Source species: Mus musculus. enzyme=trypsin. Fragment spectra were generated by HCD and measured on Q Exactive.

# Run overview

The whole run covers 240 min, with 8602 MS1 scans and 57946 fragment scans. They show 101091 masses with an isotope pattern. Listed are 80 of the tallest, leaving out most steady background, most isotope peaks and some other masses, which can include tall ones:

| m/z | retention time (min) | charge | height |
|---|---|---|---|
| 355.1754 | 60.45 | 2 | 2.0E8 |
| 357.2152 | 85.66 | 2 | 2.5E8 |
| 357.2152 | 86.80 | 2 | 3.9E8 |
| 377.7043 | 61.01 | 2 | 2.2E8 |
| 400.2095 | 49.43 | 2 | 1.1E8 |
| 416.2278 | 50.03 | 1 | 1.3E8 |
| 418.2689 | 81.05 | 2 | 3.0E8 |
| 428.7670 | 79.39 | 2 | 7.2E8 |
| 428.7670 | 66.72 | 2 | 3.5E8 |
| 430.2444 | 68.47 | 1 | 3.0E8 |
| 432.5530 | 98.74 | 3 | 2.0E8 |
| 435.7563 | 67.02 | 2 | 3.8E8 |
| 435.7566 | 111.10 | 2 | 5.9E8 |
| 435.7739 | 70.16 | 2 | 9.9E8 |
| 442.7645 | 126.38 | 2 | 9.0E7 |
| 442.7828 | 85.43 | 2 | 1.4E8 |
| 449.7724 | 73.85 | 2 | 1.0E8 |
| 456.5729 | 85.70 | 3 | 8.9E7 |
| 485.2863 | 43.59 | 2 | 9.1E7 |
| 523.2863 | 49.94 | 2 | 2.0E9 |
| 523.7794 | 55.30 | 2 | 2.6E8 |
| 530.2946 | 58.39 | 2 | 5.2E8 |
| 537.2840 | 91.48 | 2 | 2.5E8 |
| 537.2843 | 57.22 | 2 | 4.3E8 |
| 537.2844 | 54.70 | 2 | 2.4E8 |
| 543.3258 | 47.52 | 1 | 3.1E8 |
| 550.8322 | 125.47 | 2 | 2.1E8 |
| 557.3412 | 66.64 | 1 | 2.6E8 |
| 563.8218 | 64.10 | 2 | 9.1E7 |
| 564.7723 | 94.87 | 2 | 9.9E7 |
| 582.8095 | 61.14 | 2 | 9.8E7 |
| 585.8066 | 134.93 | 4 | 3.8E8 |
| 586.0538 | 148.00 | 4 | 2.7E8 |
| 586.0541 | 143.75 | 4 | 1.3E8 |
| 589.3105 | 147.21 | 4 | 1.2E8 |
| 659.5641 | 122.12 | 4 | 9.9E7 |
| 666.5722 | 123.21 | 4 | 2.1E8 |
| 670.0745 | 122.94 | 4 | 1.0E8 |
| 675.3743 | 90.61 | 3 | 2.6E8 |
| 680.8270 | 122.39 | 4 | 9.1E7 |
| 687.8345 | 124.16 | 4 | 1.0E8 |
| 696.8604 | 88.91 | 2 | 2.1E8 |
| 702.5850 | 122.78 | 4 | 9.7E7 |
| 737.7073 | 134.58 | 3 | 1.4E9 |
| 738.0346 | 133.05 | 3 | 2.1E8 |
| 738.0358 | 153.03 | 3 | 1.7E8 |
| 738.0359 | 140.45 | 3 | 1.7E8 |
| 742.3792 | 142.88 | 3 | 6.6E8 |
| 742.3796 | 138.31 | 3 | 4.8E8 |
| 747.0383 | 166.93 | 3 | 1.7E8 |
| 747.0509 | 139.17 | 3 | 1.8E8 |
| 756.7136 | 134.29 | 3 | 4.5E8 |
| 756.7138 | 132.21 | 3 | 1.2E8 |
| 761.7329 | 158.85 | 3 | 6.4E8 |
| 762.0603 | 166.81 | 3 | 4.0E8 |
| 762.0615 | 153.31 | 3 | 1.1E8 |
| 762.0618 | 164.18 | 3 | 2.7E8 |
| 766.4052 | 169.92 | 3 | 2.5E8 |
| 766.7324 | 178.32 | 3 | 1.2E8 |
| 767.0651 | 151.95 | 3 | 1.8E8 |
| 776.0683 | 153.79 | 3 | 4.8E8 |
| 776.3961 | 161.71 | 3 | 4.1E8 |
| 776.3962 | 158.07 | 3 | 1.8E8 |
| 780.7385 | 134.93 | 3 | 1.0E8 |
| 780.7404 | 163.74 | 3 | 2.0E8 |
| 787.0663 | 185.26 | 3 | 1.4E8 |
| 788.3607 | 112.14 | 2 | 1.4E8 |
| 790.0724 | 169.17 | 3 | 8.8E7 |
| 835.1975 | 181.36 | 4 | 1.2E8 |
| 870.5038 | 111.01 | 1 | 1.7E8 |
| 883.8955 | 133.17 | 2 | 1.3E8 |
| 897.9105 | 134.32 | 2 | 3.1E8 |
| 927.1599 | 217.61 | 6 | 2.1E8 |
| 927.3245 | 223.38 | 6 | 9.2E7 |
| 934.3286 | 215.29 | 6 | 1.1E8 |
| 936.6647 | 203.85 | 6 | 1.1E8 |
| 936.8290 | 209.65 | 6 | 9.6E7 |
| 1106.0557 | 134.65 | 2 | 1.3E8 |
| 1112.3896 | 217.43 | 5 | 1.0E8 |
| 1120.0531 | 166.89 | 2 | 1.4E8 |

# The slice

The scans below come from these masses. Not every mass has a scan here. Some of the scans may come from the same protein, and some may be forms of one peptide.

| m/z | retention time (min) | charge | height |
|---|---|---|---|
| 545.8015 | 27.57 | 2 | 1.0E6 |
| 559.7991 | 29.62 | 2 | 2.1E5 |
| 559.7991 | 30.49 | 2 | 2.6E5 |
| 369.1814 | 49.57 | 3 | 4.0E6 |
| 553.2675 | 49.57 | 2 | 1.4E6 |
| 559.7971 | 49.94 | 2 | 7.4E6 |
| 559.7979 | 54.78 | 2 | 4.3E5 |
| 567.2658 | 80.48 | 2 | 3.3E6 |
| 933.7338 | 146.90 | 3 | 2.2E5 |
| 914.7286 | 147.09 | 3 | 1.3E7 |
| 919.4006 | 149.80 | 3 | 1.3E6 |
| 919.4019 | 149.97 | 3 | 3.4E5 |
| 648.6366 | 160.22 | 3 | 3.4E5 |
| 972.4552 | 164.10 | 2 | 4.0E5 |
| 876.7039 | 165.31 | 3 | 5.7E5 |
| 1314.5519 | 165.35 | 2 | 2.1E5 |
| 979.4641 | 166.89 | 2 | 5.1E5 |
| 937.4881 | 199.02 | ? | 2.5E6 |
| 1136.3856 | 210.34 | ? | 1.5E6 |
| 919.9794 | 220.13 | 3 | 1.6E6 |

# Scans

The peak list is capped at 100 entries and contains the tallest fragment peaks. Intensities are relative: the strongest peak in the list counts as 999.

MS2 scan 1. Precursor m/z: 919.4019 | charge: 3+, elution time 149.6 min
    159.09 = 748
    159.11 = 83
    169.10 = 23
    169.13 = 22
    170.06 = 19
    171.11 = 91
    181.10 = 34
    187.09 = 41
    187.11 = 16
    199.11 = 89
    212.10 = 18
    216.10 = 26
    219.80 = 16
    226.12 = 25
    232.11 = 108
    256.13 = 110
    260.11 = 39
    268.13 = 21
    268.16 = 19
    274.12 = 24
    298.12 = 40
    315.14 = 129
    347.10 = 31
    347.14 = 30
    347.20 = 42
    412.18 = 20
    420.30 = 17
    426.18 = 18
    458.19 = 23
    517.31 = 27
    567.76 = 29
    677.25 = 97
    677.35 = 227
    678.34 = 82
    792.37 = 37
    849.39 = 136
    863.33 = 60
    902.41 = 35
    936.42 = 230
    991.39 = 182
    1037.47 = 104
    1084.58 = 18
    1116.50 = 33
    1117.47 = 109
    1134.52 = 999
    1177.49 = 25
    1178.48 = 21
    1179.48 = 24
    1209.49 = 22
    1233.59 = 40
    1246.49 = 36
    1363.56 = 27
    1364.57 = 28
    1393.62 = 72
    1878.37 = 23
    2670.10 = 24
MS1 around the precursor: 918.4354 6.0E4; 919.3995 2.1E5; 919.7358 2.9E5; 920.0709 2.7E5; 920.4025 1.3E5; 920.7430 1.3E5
Ion assignments:
- 347.20: y3 +GTR(+14.02)
- 517.31: y5 +GL
- 677.35: y6 +C(+57.02)
- 792.37: y7 +D
- 849.39: y8 +G
- 936.42: y9 +S
- 1037.47: y10 +T
- 1134.52: y11 +P
- 567.76: y11²⁺
- 1233.59: y12 +V
- 1393.62: y13 +C(+57.02)
- 677.25: b6
- 863.33: b7 +W
- 991.39: b8 +Q
- 1363.56: b11 +WSV
- 1116.50: y11-H2O
- 199.11: b2-NH3
- 1246.49: b10-H2O
- 159.11: SV-CO internal
- 169.10: SV-H2O internal
- 171.11: GL internal
- 187.11: SV internal
- 232.11: VC(+57.02)-CO internal
- 260.11: VC(+57.02) internal
- 315.14: WQ internal
- 347.10: C(+57.02)GE internal
- 347.14: SVC(+57.02) internal
- 458.19: PTSGD internal
- 159.09: immonium W
- 1364.57: b11 M+1
Best hit: KSDC(+57.02)GEWQWSVC(+57.02)VPTSGDC(+57.02)GLGTR(+14.02) [highly likely]

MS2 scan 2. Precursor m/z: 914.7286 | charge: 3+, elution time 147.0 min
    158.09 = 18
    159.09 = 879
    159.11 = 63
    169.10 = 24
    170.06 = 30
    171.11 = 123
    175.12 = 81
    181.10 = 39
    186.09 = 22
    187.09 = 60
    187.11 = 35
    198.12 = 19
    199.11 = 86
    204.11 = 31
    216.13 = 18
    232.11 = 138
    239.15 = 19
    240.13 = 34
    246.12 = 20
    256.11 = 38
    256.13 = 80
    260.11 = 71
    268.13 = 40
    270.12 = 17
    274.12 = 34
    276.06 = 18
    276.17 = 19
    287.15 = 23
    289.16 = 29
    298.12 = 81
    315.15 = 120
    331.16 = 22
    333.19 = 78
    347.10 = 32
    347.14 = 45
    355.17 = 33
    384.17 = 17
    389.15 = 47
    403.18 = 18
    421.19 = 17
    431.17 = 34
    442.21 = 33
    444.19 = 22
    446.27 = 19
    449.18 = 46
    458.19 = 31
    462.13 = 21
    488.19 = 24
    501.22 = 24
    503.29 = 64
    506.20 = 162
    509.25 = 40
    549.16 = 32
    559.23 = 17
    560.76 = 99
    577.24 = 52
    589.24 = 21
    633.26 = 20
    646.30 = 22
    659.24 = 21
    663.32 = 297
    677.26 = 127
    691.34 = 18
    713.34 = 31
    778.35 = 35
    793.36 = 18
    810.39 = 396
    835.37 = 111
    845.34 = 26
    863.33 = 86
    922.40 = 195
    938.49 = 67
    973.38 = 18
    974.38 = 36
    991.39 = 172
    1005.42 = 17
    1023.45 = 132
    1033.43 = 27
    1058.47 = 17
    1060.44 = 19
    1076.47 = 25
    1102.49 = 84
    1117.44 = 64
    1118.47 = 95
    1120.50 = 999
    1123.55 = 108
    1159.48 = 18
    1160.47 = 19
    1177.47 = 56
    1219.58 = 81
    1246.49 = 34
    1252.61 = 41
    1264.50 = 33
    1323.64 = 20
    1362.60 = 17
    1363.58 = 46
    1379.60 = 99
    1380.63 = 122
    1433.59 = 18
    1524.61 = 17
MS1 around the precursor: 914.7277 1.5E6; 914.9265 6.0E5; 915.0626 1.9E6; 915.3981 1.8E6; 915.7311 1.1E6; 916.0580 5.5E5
Against scan 1, this peptide measures about 14.02 Da lighter. Shared peaks include scan 1's b6, b7, b8 and b11. Moved by the same mass: scan 1's y3 to 333.19, y5 to 503.29, y6 to 663.32, y7 to 778.35, y8 to 835.37.
Ion assignments:
- 175.12: y1 +R
- 276.17: y2 +T
- 333.19: y3 +G
- 446.27: y4 +L
- 503.29: y5 +G
- 663.32: y6 +C(+57.02)
- 778.35: y7 +D
- 835.37: y8 +G
- 922.40: y9 +S
- 1023.45: y10 +T
- 1120.50: y11 +P
- 560.76: y11²⁺
- 1219.58: y12 +V
- 1379.60: y13 +C(+57.02)
- 216.13: b2 +KS
- 331.16: b3 +D
- 677.26: b6 +C(+57.02)GE
- 863.33: b7 +W
- 991.39: b8 +Q
- 1177.47: b9 +W
- 589.24: b9²⁺
- 1264.50: b10 +S
- 1363.58: b11 +V
- 158.09: y1-NH3
- 646.30: y6-NH3
- 1102.49: y11-H2O
- 198.12: b2-H2O
- 199.11: b2-NH3
- 659.24: b6-H2O
- 973.38: b8-H2O
- 1246.49: b10-H2O
- 169.10: SV-H2O internal
- 171.11: GL internal
- 187.11: SV internal
- 232.11: VC(+57.02)-CO internal
- 246.12: WS-CO internal
- 256.11: WS-H2O internal
- 260.11: VC(+57.02) internal
- 274.12: WS internal
- 276.06: DC(+57.02) internal
- 287.15: WQ-CO internal
- 315.15: WQ internal
- 347.10: C(+57.02)GE internal
- 347.14: SVC(+57.02) internal
- 444.19: EWQ internal
- 458.19: PTSGD internal
- 501.22: WQW internal
- 159.09: immonium W
Best hit: KSDC(+57.02)GEWQWSVC(+57.02)VPTSGDC(+57.02)GLGTR [almost certain]

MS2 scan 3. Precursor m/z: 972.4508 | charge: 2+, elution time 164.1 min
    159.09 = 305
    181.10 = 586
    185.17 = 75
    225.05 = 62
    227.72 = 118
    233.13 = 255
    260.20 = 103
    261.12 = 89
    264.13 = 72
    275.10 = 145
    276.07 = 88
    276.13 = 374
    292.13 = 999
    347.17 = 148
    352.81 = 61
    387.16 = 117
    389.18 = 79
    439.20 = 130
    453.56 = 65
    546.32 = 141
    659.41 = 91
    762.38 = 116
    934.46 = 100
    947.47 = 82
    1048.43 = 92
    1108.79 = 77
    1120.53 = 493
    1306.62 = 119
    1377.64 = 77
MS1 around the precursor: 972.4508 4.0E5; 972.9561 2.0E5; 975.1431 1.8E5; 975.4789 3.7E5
Ion assignments:
- 260.20: y2 +LK
- 546.32: y5 +NTA
- 659.41: y6 +L
- 934.46: y8 +C(+57.02)D
- 1120.53: y10 +GE
- 1306.62: y11 +W
- 1377.64: y12 +A
- 292.13: b2 +YQ
- 439.20: b3 +F
- 275.10: b2-NH3
- 264.13: a2
- 276.07: C(+57.02)D internal
- 276.13: QF internal
- 347.17: FQA internal
- 159.09: immonium W
Best hit: YQFQAWGEC(+57.02)DLNTALK [almost certain]

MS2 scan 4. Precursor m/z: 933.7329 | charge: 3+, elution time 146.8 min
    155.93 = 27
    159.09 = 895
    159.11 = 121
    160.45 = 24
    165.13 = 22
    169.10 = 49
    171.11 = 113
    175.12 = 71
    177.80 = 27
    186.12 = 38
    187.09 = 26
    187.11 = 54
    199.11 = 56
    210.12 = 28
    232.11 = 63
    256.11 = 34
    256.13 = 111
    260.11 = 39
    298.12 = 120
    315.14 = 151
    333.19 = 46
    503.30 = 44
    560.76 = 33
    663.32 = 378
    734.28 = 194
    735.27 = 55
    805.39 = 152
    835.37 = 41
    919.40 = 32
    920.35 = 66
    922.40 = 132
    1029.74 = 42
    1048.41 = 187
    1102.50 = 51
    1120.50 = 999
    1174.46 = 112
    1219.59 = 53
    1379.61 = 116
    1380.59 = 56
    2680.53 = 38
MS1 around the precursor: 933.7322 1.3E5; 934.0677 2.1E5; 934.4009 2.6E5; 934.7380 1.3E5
Relative to scan 2, the neutral mass is about 57.01 Da heavier. Shared peaks include that scan's y5, y6, y8, y9, y11, y11²⁺, y12 and y13. Moved by the same mass: scan 2's b6 to 734.28, b7 to 920.35, b8 to 1048.41.
Ion assignments:
- 175.12: y1 +R
- 333.19: y3 +GT
- 503.30: y5 +GL
- 663.32: y6 +C(+57.02)
- 835.37: y8 +GD
- 922.40: y9 +S
- 1120.50: y11 +PT
- 560.76: y11²⁺
- 1219.59: y12 +V
- 1379.61: y13 +C(+57.02)
- 186.12: b1 +(+57.02)-K
- 734.28: b6
- 920.35: b7 +W
- 1048.41: b8 +Q
- 1102.50: y11-H2O
- 256.13: b2-NH3
- 159.11: SV-CO internal
- 169.10: SV-H2O internal
- 171.11: GL internal
- 187.11: SV internal
- 199.11: PT internal
- 232.11: VC(+57.02)-CO internal
- 260.11: VC(+57.02) internal
- 315.14: WQ internal
- 159.09: immonium W
Best hit: (+57.02)-KSDC(+57.02)GEWQWSVC(+57.02)VPTSGDC(+57.02)GLGTR [more likely than not]; else K(+57.02)SDC(+57.02)GEWQWSVC(+57.02)VPTSGDC(+57.02)GLGTR [less likely]
These differ only in where the modification sits.

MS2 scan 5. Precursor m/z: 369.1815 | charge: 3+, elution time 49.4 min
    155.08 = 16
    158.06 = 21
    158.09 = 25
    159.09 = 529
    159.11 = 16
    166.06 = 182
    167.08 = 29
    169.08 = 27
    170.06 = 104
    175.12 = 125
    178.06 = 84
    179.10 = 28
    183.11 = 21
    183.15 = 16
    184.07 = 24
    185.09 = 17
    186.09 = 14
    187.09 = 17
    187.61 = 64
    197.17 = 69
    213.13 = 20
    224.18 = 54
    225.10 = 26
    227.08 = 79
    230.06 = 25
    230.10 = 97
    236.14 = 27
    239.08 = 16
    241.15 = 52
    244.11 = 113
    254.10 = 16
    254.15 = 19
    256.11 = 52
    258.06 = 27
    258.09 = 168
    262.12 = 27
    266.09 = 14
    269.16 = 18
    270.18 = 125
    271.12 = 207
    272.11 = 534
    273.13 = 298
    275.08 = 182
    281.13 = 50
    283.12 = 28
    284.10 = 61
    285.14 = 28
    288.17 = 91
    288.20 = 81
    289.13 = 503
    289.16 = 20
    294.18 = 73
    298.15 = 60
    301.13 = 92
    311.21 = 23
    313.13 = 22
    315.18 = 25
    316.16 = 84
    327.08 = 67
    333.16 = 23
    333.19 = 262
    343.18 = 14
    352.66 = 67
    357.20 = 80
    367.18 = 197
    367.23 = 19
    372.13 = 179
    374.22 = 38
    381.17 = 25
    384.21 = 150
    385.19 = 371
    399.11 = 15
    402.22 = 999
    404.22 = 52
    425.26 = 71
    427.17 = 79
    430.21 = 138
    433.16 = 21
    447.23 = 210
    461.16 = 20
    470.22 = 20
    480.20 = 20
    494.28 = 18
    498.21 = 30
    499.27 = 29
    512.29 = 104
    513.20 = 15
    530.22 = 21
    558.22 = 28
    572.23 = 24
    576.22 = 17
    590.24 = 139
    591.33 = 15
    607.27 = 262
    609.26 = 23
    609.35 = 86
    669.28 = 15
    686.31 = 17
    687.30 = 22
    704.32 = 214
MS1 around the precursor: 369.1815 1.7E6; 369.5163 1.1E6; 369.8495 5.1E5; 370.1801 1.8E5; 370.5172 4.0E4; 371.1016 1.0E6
Ion assignments:
- 333.19: y2 +WK
- 447.23: y3 +N
- 607.27: y4 +C(+57.02)
- 704.32: y5 +P
- 352.66: y5²⁺
- 289.13: b2 +C(+57.02)K
- 402.22: b3 +I
- 499.27: b4 +P
- 315.18: y2-H2O
- 316.16: y2-NH3
- 430.21: y3-NH3
- 590.24: y4-NH3
- 687.30: y5-NH3
- 271.12: b2-H2O
- 272.11: b2-NH3
- 384.21: b3-H2O
- 385.19: b3-NH3
- 374.22: a3
- 230.10: PC(+57.02)-CO internal
- 258.09: PC(+57.02) internal
- 273.13: NW-CO internal
- 275.08: C(+57.02)N internal
- 301.13: NW internal
- 372.13: PC(+57.02)N internal
- 461.16: C(+57.02)NW internal
- 558.22: PC(+57.02)NW internal
- 159.09: immonium W
Best hit: C(+57.02)KIPC(+57.02)NWK [almost certain]

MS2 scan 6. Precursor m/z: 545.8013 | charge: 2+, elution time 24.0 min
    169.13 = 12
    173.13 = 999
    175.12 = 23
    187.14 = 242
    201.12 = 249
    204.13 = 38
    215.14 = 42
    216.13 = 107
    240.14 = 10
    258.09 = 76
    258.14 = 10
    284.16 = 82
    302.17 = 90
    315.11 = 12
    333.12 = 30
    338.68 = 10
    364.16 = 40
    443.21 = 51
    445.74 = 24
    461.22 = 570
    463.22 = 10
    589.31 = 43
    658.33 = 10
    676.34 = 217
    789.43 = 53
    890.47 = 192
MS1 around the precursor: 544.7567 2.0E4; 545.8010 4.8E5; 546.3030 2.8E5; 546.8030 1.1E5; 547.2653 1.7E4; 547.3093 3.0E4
Ion assignments:
- 204.13: y2 +GK
- 364.16: y3 +C(+57.02)
- 461.22: y4 +P
- 589.31: y5 +K
- 676.34: y6 +S
- 338.68: y6²⁺
- 789.43: y7 +I
- 890.47: y8 +T
- 445.74: y8²⁺
- 201.12: b2 +TV
- 302.17: b3 +T
- 443.21: y4-H2O
- 658.33: y6-H2O
- 284.16: b3-H2O
- 173.13: a2
- 187.14: TI-CO internal
- 215.14: TI internal
- 216.13: SK internal
- 258.09: PC(+57.02) internal
- 315.11: PC(+57.02)G internal
Best hit: TVTISKPC(+57.02)GK [almost certain]

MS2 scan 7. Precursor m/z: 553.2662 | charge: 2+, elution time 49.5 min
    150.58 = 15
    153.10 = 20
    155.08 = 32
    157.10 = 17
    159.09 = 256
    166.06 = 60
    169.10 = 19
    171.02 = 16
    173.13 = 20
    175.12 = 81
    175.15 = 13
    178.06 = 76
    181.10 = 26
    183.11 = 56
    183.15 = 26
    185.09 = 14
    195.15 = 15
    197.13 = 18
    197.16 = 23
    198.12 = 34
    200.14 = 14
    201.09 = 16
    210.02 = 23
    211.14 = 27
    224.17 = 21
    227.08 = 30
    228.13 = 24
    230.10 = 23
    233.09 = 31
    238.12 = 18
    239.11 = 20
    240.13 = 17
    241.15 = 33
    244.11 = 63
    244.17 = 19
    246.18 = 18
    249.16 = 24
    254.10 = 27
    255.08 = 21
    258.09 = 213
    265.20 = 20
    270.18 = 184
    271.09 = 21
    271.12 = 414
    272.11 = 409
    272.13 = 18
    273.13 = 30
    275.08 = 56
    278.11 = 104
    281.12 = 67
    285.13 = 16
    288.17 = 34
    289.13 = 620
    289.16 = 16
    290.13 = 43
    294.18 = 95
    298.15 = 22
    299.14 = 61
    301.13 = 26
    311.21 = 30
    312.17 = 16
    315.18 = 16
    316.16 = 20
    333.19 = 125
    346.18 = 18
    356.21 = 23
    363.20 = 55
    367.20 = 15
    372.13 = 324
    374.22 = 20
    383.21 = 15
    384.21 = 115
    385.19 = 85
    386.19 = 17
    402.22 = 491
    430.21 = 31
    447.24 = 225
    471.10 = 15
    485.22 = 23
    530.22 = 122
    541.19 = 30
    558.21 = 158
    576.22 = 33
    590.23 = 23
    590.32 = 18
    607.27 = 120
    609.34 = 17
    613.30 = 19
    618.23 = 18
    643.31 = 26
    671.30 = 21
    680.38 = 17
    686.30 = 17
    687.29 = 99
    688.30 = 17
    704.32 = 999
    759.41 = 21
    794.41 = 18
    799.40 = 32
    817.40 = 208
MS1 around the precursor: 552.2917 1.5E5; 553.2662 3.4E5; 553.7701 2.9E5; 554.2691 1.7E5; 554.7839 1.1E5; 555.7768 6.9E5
The same neutral mass as scan 5, in a different charge state and at about the same time. The peaks in common include that scan's b2, b3, y2, y3, y4 and y5.
Ion assignments:
- 333.19: y2 +WK
- 447.24: y3 +N
- 607.27: y4 +C(+57.02)
- 704.32: y5 +P
- 817.40: y6 +I
- 289.13: b2 +C(+57.02)K
- 402.22: b3 +I
- 315.18: y2-H2O
- 316.16: y2-NH3
- 430.21: y3-NH3
- 590.23: y4-NH3
- 687.29: y5-NH3
- 271.12: b2-H2O
- 272.11: b2-NH3
- 384.21: b3-H2O
- 385.19: b3-NH3
- 374.22: a3
- 183.15: IP-CO internal
- 211.14: IP internal
- 230.10: PC(+57.02)-CO internal
- 258.09: PC(+57.02) internal
- 273.13: NW-CO internal
- 275.08: C(+57.02)N internal
- 301.13: NW internal
- 372.13: PC(+57.02)N internal
- 558.21: PC(+57.02)NW internal
- 159.09: immonium W
Best hit: C(+57.02)KIPC(+57.02)NWK [almost certain]

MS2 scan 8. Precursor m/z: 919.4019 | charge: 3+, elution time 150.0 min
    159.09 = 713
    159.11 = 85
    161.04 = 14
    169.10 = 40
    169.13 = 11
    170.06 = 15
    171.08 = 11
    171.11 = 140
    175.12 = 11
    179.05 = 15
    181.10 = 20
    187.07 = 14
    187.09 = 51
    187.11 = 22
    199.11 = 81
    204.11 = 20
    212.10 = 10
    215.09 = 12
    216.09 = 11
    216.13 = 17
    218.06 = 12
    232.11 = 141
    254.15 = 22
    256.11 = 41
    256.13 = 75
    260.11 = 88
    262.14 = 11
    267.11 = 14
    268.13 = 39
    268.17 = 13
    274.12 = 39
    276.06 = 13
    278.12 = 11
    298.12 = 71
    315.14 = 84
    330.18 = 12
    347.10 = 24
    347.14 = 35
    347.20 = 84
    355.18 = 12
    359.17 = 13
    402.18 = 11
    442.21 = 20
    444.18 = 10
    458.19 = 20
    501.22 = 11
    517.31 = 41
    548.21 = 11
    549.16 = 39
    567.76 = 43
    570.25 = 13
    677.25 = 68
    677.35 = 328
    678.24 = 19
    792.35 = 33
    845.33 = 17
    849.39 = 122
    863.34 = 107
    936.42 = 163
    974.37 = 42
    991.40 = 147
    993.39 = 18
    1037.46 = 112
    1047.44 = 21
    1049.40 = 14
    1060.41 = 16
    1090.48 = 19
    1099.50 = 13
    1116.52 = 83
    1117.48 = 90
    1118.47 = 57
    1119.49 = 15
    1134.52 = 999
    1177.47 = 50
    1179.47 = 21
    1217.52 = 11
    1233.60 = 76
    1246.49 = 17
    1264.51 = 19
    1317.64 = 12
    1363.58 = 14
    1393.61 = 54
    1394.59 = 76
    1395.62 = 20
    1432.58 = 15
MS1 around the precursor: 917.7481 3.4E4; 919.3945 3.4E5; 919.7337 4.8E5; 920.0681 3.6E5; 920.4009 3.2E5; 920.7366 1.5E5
Same precursor as scan 1 and at about the same time. Recurring here: scan 1's y6, y8, y9, y10, y11, y11²⁺, y12 and y13.
Ion assignments:
- 347.20: y3 +GTR(+14.02)
- 517.31: y5 +GL
- 677.35: y6 +C(+57.02)
- 849.39: y8 +GD
- 936.42: y9 +S
- 1037.46: y10 +T
- 1134.52: y11 +P
- 567.76: y11²⁺
- 1233.60: y12 +V
- 1393.61: y13 +C(+57.02)
- 216.13: b2 +KS
- 548.21: b5 +DC(+57.02)G
- 677.25: b6 +E
- 863.34: b7 +W
- 991.40: b8 +Q
- 1177.47: b9 +W
- 1264.51: b10 +S
- 1363.58: b11 +V
- 330.18: y3-NH3
- 1116.52: y11-H2O
- 1117.48: y11-NH3
- 199.11: b2-NH3
- 845.33: b7-H2O
- 974.37: b8-NH3
- 1246.49: b10-H2O
- 159.11: SV-CO internal
- 169.10: SV-H2O internal
- 171.11: GL internal
- 187.07: GE internal
- 187.11: SV internal
- 218.06: C(+57.02)G internal
- 232.11: VC(+57.02)-CO internal
- 256.11: WS-H2O internal
- 260.11: VC(+57.02) internal
- 274.12: WS internal
- 276.06: DC(+57.02) internal
- 315.14: WQ internal
- 347.10: C(+57.02)GE internal
- 347.14: SVC(+57.02) internal
- 359.17: VC(+57.02)V internal
- 402.18: QWS internal
- 458.19: PTSGD internal
- 159.09: immonium W
Best hit: KSDC(+57.02)GEWQWSVC(+57.02)VPTSGDC(+57.02)GLGTR(+14.02) [more likely than not]

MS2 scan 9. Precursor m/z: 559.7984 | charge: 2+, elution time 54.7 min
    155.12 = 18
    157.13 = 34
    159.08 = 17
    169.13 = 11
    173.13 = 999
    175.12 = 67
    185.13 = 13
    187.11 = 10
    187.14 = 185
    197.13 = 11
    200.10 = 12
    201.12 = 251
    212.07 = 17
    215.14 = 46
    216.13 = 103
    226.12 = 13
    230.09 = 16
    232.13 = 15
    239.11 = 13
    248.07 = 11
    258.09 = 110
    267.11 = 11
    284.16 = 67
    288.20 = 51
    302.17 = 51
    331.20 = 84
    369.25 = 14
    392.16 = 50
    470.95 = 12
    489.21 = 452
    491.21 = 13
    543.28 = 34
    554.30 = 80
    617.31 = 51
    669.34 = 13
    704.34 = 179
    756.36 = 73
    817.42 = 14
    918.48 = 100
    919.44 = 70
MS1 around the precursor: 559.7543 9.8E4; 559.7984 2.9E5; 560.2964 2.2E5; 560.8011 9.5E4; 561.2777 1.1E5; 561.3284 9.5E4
Ion assignments: no ion series assigned
Best hit: not identified

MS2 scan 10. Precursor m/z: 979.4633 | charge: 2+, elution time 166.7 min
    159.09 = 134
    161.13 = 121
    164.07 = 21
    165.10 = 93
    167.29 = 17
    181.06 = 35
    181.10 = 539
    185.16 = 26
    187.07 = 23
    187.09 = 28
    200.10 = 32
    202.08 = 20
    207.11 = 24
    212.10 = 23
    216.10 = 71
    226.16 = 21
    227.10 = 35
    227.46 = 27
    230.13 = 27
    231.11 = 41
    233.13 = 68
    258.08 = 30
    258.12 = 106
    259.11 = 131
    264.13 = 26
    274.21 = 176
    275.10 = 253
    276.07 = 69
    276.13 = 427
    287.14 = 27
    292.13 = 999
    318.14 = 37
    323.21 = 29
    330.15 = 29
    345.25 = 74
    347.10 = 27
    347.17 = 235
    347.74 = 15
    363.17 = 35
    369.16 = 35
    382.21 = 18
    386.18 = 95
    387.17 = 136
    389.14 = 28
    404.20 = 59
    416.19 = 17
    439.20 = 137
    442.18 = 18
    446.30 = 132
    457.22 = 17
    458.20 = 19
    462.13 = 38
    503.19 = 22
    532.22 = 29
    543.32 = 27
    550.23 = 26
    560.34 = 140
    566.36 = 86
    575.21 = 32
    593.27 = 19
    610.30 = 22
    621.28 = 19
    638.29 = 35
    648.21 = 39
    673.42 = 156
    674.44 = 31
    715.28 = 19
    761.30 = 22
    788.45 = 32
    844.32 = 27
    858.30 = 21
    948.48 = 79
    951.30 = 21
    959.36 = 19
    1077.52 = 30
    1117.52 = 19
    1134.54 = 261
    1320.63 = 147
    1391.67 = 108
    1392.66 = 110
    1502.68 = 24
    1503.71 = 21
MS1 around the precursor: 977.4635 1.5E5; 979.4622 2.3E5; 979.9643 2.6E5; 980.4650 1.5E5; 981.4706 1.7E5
Ion assignments: no ion series assigned
Best hit: unidentified

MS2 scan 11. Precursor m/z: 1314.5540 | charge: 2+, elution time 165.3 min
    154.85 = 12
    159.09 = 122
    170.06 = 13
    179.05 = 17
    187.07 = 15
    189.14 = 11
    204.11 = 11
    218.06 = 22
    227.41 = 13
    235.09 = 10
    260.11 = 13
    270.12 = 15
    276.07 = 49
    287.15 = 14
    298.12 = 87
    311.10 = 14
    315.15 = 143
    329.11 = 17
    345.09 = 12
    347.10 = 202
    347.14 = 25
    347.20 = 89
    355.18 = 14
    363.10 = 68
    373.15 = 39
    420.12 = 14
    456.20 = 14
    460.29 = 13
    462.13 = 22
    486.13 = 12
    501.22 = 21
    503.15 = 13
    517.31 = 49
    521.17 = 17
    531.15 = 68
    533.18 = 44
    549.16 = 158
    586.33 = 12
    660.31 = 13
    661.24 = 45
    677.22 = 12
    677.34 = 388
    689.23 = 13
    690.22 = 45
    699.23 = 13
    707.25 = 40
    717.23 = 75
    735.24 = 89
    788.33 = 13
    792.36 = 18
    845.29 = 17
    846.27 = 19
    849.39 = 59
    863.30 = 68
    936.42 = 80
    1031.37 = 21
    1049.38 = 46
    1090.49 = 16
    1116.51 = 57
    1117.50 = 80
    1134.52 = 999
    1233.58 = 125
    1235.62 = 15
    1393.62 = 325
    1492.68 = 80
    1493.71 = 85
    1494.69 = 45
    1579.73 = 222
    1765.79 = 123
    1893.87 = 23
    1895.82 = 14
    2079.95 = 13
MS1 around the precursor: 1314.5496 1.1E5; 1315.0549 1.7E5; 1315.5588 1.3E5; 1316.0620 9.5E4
Compared with scan 1, the neutral mass is about 128.09 Da lighter. Recurring here: that scan's y5, y6, y7, y8, y9, y11, y12 and y13. Shifted by that mass: that scan's b6 to 549.16 (b5 here), b7 to 735.24 (b6 here), b8 to 863.30 (b7 here).
Ion assignments:
- 189.14: y1 +R(+14.02)
- 347.20: y3 +GT
- 460.29: y4 +L
- 517.31: y5 +G
- 677.34: y6 +C(+57.02)
- 792.36: y7 +D
- 849.39: y8 +G
- 936.42: y9 +S
- 1134.52: y11 +PT
- 1233.58: y12 +V
- 1393.62: y13 +C(+57.02)
- 1492.68: y14 +V
- 1579.73: y15 +S
- 1765.79: y16 +W
- 1893.87: y17 +Q
- 2079.95: y18 +W
- 363.10: b3 +SDC(+57.02)
- 420.12: b4 +G
- 549.16: b5 +E
- 735.24: b6 +W
- 863.30: b7 +Q
- 1049.38: b8 +W
- 660.31: y6-NH3
- 1116.51: y11-H2O
- 1117.50: y11-NH3
- 345.09: b3-H2O
- 531.15: b5-H2O
- 717.23: b6-H2O
- 845.29: b7-H2O
- 846.27: b7-NH3
- 1031.37: b8-H2O
- 707.25: a6
- 187.07: GE internal
- 218.06: C(+57.02)G internal
- 260.11: VC(+57.02) internal
- 276.07: DC(+57.02) internal
- 287.15: WQ-CO internal
- 315.15: WQ internal
- 347.10: C(+57.02)GE internal
- 347.14: SVC(+57.02) internal
- 373.15: GEW internal
- 462.13: DC(+57.02)GE internal
- 501.22: WQW internal
- 533.18: C(+57.02)GEW internal
- 159.09: immonium W
Best hit: SDC(+57.02)GEWQWSVC(+57.02)VPTSGDC(+57.02)GLGTR(+14.02) [highly likely]

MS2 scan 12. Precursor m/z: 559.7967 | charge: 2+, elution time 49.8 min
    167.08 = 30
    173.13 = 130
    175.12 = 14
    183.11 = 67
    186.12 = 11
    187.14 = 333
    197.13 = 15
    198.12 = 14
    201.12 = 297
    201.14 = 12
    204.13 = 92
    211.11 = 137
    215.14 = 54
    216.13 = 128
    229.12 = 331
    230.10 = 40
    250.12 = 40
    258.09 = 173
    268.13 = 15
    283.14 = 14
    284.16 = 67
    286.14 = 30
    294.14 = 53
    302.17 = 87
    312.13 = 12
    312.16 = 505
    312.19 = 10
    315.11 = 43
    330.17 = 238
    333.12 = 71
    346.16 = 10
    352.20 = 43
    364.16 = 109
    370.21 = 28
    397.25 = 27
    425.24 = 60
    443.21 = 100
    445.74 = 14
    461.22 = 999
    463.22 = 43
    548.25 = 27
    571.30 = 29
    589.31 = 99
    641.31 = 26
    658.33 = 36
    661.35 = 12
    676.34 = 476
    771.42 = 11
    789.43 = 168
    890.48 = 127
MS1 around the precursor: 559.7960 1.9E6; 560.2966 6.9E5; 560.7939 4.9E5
Compared with scan 6, the neutral mass is about 27.99 Da heavier. Recurring here: that scan's y2, y3, y4, y5, y6, y7, y8 and y8²⁺. Moved by the same mass: scan 6's b2 to 229.12, b3 to 330.17.
Ion assignments:
- 204.13: y2 +GK
- 364.16: y3 +C(+57.02)
- 461.22: y4 +P
- 589.31: y5 +K
- 676.34: y6 +S
- 789.43: y7 +I
- 890.48: y8 +T
- 445.74: y8²⁺
- 229.12: b2 +(+27.99)-TV
- 330.17: b3 +T
- 186.12: y2-H2O
- 346.16: y3-H2O
- 443.21: y4-H2O
- 658.33: y6-H2O
- 771.42: y7-H2O
- 211.11: b2-H2O
- 312.16: b3-H2O
- 425.24: b4-H2O
- 201.12: a2
- 302.17: a3
- 187.14: TI-CO internal
- 197.13: TI-H2O internal
- 198.12: SK-H2O internal
- 215.14: TI internal
- 216.13: SK internal
- 230.10: PC(+57.02)-CO internal
- 258.09: PC(+57.02) internal
- 315.11: PC(+57.02)G internal
Best hit: (+27.99)-TVTISKPC(+57.02)GK [highly likely]

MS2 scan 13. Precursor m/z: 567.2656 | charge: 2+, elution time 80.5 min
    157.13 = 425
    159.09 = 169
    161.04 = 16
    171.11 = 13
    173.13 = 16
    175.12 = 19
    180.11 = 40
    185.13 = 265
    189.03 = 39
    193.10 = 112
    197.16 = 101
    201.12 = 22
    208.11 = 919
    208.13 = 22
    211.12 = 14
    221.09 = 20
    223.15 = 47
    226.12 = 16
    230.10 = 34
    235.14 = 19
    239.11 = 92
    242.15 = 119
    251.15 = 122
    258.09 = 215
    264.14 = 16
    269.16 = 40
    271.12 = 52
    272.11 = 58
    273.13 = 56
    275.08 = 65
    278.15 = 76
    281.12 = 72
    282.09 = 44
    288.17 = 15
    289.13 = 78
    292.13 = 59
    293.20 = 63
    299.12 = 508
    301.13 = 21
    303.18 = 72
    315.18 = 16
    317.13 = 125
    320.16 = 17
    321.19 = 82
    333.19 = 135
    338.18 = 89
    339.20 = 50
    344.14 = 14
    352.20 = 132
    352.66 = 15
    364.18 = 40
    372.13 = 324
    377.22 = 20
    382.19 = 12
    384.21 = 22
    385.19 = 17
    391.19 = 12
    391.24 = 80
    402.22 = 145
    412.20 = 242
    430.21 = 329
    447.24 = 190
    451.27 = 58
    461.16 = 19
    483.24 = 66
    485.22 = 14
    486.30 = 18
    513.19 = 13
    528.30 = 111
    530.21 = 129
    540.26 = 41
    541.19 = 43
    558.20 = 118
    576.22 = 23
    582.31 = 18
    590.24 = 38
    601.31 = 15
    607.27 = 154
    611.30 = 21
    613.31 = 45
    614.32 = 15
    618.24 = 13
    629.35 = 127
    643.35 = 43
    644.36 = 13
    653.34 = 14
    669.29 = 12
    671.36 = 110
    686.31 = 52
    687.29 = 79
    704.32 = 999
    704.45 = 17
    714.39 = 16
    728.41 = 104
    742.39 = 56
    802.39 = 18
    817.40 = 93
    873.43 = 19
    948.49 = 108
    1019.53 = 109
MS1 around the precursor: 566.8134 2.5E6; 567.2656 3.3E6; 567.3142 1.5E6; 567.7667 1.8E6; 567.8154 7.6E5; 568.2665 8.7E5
Against scan 5, the neutral mass is about 27.99 Da heavier. Shared peaks include scan 5's y2, y3, y4, y5 and y5²⁺. Shifted by that mass: that scan's b2 to 317.13, b3 to 430.21.
Ion assignments:
- 333.19: y2 +WK
- 447.24: y3 +N
- 607.27: y4 +C(+57.02)
- 704.32: y5 +P
- 352.66: y5²⁺
- 817.40: y6 +I
- 189.03: b1 +(+27.99)-C(+57.02)
- 317.13: b2 +K
- 430.21: b3 +I
- 264.14: b4²⁺ +P
- 315.18: y2-H2O
- 590.24: y4-NH3
- 299.12: b2-H2O
- 412.20: b3-H2O
- 669.29: b5-H2O
- 161.04: a1
- 289.13: a2
- 402.22: a3
- 372.13: PC(+57.02)N internal
- 461.16: C(+57.02)NW internal
- 485.22: IPC(+57.02)N internal
- 159.09: immonium W
Best hit: (+27.99)-C(+57.02)KIPC(+57.02)NWK [highly likely]

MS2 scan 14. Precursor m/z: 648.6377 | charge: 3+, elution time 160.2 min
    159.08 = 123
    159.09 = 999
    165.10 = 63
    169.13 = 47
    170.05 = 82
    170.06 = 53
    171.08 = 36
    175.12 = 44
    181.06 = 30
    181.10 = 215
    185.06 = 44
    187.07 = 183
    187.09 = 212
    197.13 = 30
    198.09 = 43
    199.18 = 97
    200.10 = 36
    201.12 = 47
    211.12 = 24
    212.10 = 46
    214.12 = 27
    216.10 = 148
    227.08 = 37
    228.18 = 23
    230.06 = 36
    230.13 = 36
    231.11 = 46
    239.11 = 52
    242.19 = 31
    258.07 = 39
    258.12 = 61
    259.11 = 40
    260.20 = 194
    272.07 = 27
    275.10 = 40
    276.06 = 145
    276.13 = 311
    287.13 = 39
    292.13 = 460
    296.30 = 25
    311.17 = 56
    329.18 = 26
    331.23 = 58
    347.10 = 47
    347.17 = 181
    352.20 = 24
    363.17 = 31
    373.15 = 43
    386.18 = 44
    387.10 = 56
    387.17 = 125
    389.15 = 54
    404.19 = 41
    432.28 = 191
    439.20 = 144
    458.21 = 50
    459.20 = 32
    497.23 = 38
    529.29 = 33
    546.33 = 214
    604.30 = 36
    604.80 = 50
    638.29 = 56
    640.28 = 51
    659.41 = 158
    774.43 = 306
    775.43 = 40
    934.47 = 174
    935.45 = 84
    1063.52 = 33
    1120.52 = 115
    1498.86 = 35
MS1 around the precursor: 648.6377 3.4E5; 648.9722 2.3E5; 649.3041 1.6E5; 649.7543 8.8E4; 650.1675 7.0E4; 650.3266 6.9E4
Same neutral mass as scan 3, in a different charge state, but 4 min earlier. The peaks in common include that scan's b2, b3, y2, y5, y6, y8 and y10.
Ion assignments:
- 260.20: y2 +LK
- 331.23: y3 +A
- 432.28: y4 +T
- 546.33: y5 +N
- 659.41: y6 +L
- 774.43: y7 +D
- 934.47: y8 +C(+57.02)
- 1063.52: y9 +E
- 1120.52: y10 +G
- 292.13: b2 +YQ
- 439.20: b3 +F
- 638.29: b5 +QA
- 242.19: y2-H2O
- 529.29: y5-NH3
- 275.10: b2-NH3
- 159.08: GE-CO internal
- 187.07: GE internal
- 198.09: NT-H2O internal
- 200.10: QA internal
- 216.10: NT internal
- 230.13: AW-CO internal
- 258.12: AW internal
- 276.06: C(+57.02)D internal
- 276.13: QF internal
- 287.13: NTA internal
- 311.17: LNT-H2O internal
- 329.18: LNT internal
- 347.10: GEC(+57.02) internal
- 347.17: FQA internal
- 373.15: WGE internal
- 386.18: QAW internal
- 389.15: C(+57.02)DL internal
- 404.19: QFQ internal
- 159.09: immonium W
Best hit: YQFQAWGEC(+57.02)DLNTALK [almost certain]

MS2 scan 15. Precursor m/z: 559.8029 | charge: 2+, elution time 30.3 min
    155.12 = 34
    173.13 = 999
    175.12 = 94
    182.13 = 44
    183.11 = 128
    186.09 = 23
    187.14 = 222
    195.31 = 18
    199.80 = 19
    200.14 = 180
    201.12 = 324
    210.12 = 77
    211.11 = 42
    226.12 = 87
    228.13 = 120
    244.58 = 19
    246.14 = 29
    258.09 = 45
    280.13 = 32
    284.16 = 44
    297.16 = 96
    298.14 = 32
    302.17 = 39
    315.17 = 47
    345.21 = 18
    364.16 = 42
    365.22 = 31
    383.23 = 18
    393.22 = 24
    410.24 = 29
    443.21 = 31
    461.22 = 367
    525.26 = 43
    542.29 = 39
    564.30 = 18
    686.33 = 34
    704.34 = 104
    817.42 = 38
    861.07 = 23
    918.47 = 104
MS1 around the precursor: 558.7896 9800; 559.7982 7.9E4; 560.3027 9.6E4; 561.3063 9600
Compared with scan 6, this peptide measures about 28.00 Da heavier. Recurring here: that scan's b2, b3, y3 and y4. Shifted by that mass: that scan's y6 to 704.34, y7 to 817.42, y8 to 918.47.
Ion assignments:
- 364.16: y3 +C(+57.02)GK
- 461.22: y4 +P
- 704.34: y6 +S(+27.99)K
- 817.42: y7 +I
- 918.47: y8 +T
- 201.12: b2 +TV
- 302.17: b3 +T
- 443.21: y4-H2O
- 686.33: y6-H2O
- 183.11: b2-H2O
- 284.16: b3-H2O
- 173.13: a2
- 258.09: PC(+57.02) internal
Best hit: TVTIS(+27.99)KPC(+57.02)GK [more likely than not]; else TVTISK(+27.99)PC(+57.02)GK [less likely]
These differ only in where the modification sits.

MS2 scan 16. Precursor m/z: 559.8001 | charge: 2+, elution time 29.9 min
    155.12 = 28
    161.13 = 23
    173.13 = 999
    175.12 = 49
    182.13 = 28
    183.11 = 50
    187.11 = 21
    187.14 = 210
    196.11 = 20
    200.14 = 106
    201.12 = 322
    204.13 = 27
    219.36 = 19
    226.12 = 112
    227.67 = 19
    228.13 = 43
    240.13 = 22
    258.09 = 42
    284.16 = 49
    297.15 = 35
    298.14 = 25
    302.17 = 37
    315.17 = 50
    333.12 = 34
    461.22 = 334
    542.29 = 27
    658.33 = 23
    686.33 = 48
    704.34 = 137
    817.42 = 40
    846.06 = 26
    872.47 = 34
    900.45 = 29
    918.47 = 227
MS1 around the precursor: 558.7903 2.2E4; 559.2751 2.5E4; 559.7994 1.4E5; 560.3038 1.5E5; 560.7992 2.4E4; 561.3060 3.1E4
Relative to scan 6, the neutral mass is about 28.00 Da heavier. Recurring here: scan 6's b2, b3, y2 and y4. Moved by the same mass: scan 6's y6 to 704.34, y7 to 817.42, y8 to 918.47.
Ion assignments:
- 204.13: y2 +GK
- 461.22: y4 +PC(+57.02)
- 704.34: y6 +S(+27.99)K
- 817.42: y7 +I
- 918.47: y8 +T
- 201.12: b2 +TV
- 302.17: b3 +T
- 187.11: y2-NH3
- 686.33: y6-H2O
- 183.11: b2-H2O
- 284.16: b3-H2O
- 173.13: a2
- 258.09: PC(+57.02) internal
Best hit: TVTIS(+27.99)KPC(+57.02)GK [highly likely]; else TVTISK(+27.99)PC(+57.02)GK [less likely]
These differ only in where the modification sits.

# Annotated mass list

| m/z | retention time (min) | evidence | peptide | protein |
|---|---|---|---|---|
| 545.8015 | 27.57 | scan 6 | TVTISKPC(+57.02)GK | Ptn |
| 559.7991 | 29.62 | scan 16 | TVTIS(+27.99)KPC(+57.02)GK (site uncertain) | Ptn |
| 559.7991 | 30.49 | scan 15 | TVTIS(+27.99)KPC(+57.02)GK (site uncertain) | Ptn |
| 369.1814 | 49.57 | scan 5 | C(+57.02)KIPC(+57.02)NWK | Ptn |
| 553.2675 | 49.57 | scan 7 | C(+57.02)KIPC(+57.02)NWK | Ptn |
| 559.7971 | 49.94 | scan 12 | (+27.99)-TVTISKPC(+57.02)GK | Ptn |
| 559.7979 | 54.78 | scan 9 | unknown | - |
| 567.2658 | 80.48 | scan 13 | (+27.99)-C(+57.02)KIPC(+57.02)NWK | Ptn |
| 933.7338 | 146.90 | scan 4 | (+57.02)-KSDC(+57.02)GEWQWSVC(+57.02)VPTSGDC(+57.02)GLGTR (site uncertain) | Ptn |
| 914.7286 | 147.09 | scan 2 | KSDC(+57.02)GEWQWSVC(+57.02)VPTSGDC(+57.02)GLGTR | Ptn |
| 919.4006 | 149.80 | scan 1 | KSDC(+57.02)GEWQWSVC(+57.02)VPTSGDC(+57.02)GLGTR(+14.02) | Ptn |
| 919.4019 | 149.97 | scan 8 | KSDC(+57.02)GEWQWSVC(+57.02)VPTSGDC(+57.02)GLGTR(+14.02) (uncertain) | Ptn, if the peptide is right |
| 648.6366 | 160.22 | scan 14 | YQFQAWGEC(+57.02)DLNTALK | Ptn |
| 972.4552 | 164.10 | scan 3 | YQFQAWGEC(+57.02)DLNTALK | Ptn |
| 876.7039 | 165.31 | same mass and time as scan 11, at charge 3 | SDC(+57.02)GEWQWSVC(+57.02)VPTSGDC(+57.02)GLGTR(+14.02) | Ptn |
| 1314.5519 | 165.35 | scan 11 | SDC(+57.02)GEWQWSVC(+57.02)VPTSGDC(+57.02)GLGTR(+14.02) | Ptn |
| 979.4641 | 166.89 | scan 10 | unknown | - |
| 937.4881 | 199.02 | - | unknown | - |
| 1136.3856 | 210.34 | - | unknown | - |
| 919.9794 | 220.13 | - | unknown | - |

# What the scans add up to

- Scans 1, 2, 3, 4, 5, 6, 7, 11, 12, 13, 14, 15 and 16: 5 peptides of Pleiotrophin (Ptn, P63089). These scans cover residues 44-67, 85-92, 101-116 and 134-143 of its 168 residues. Scan 8 may belong here too.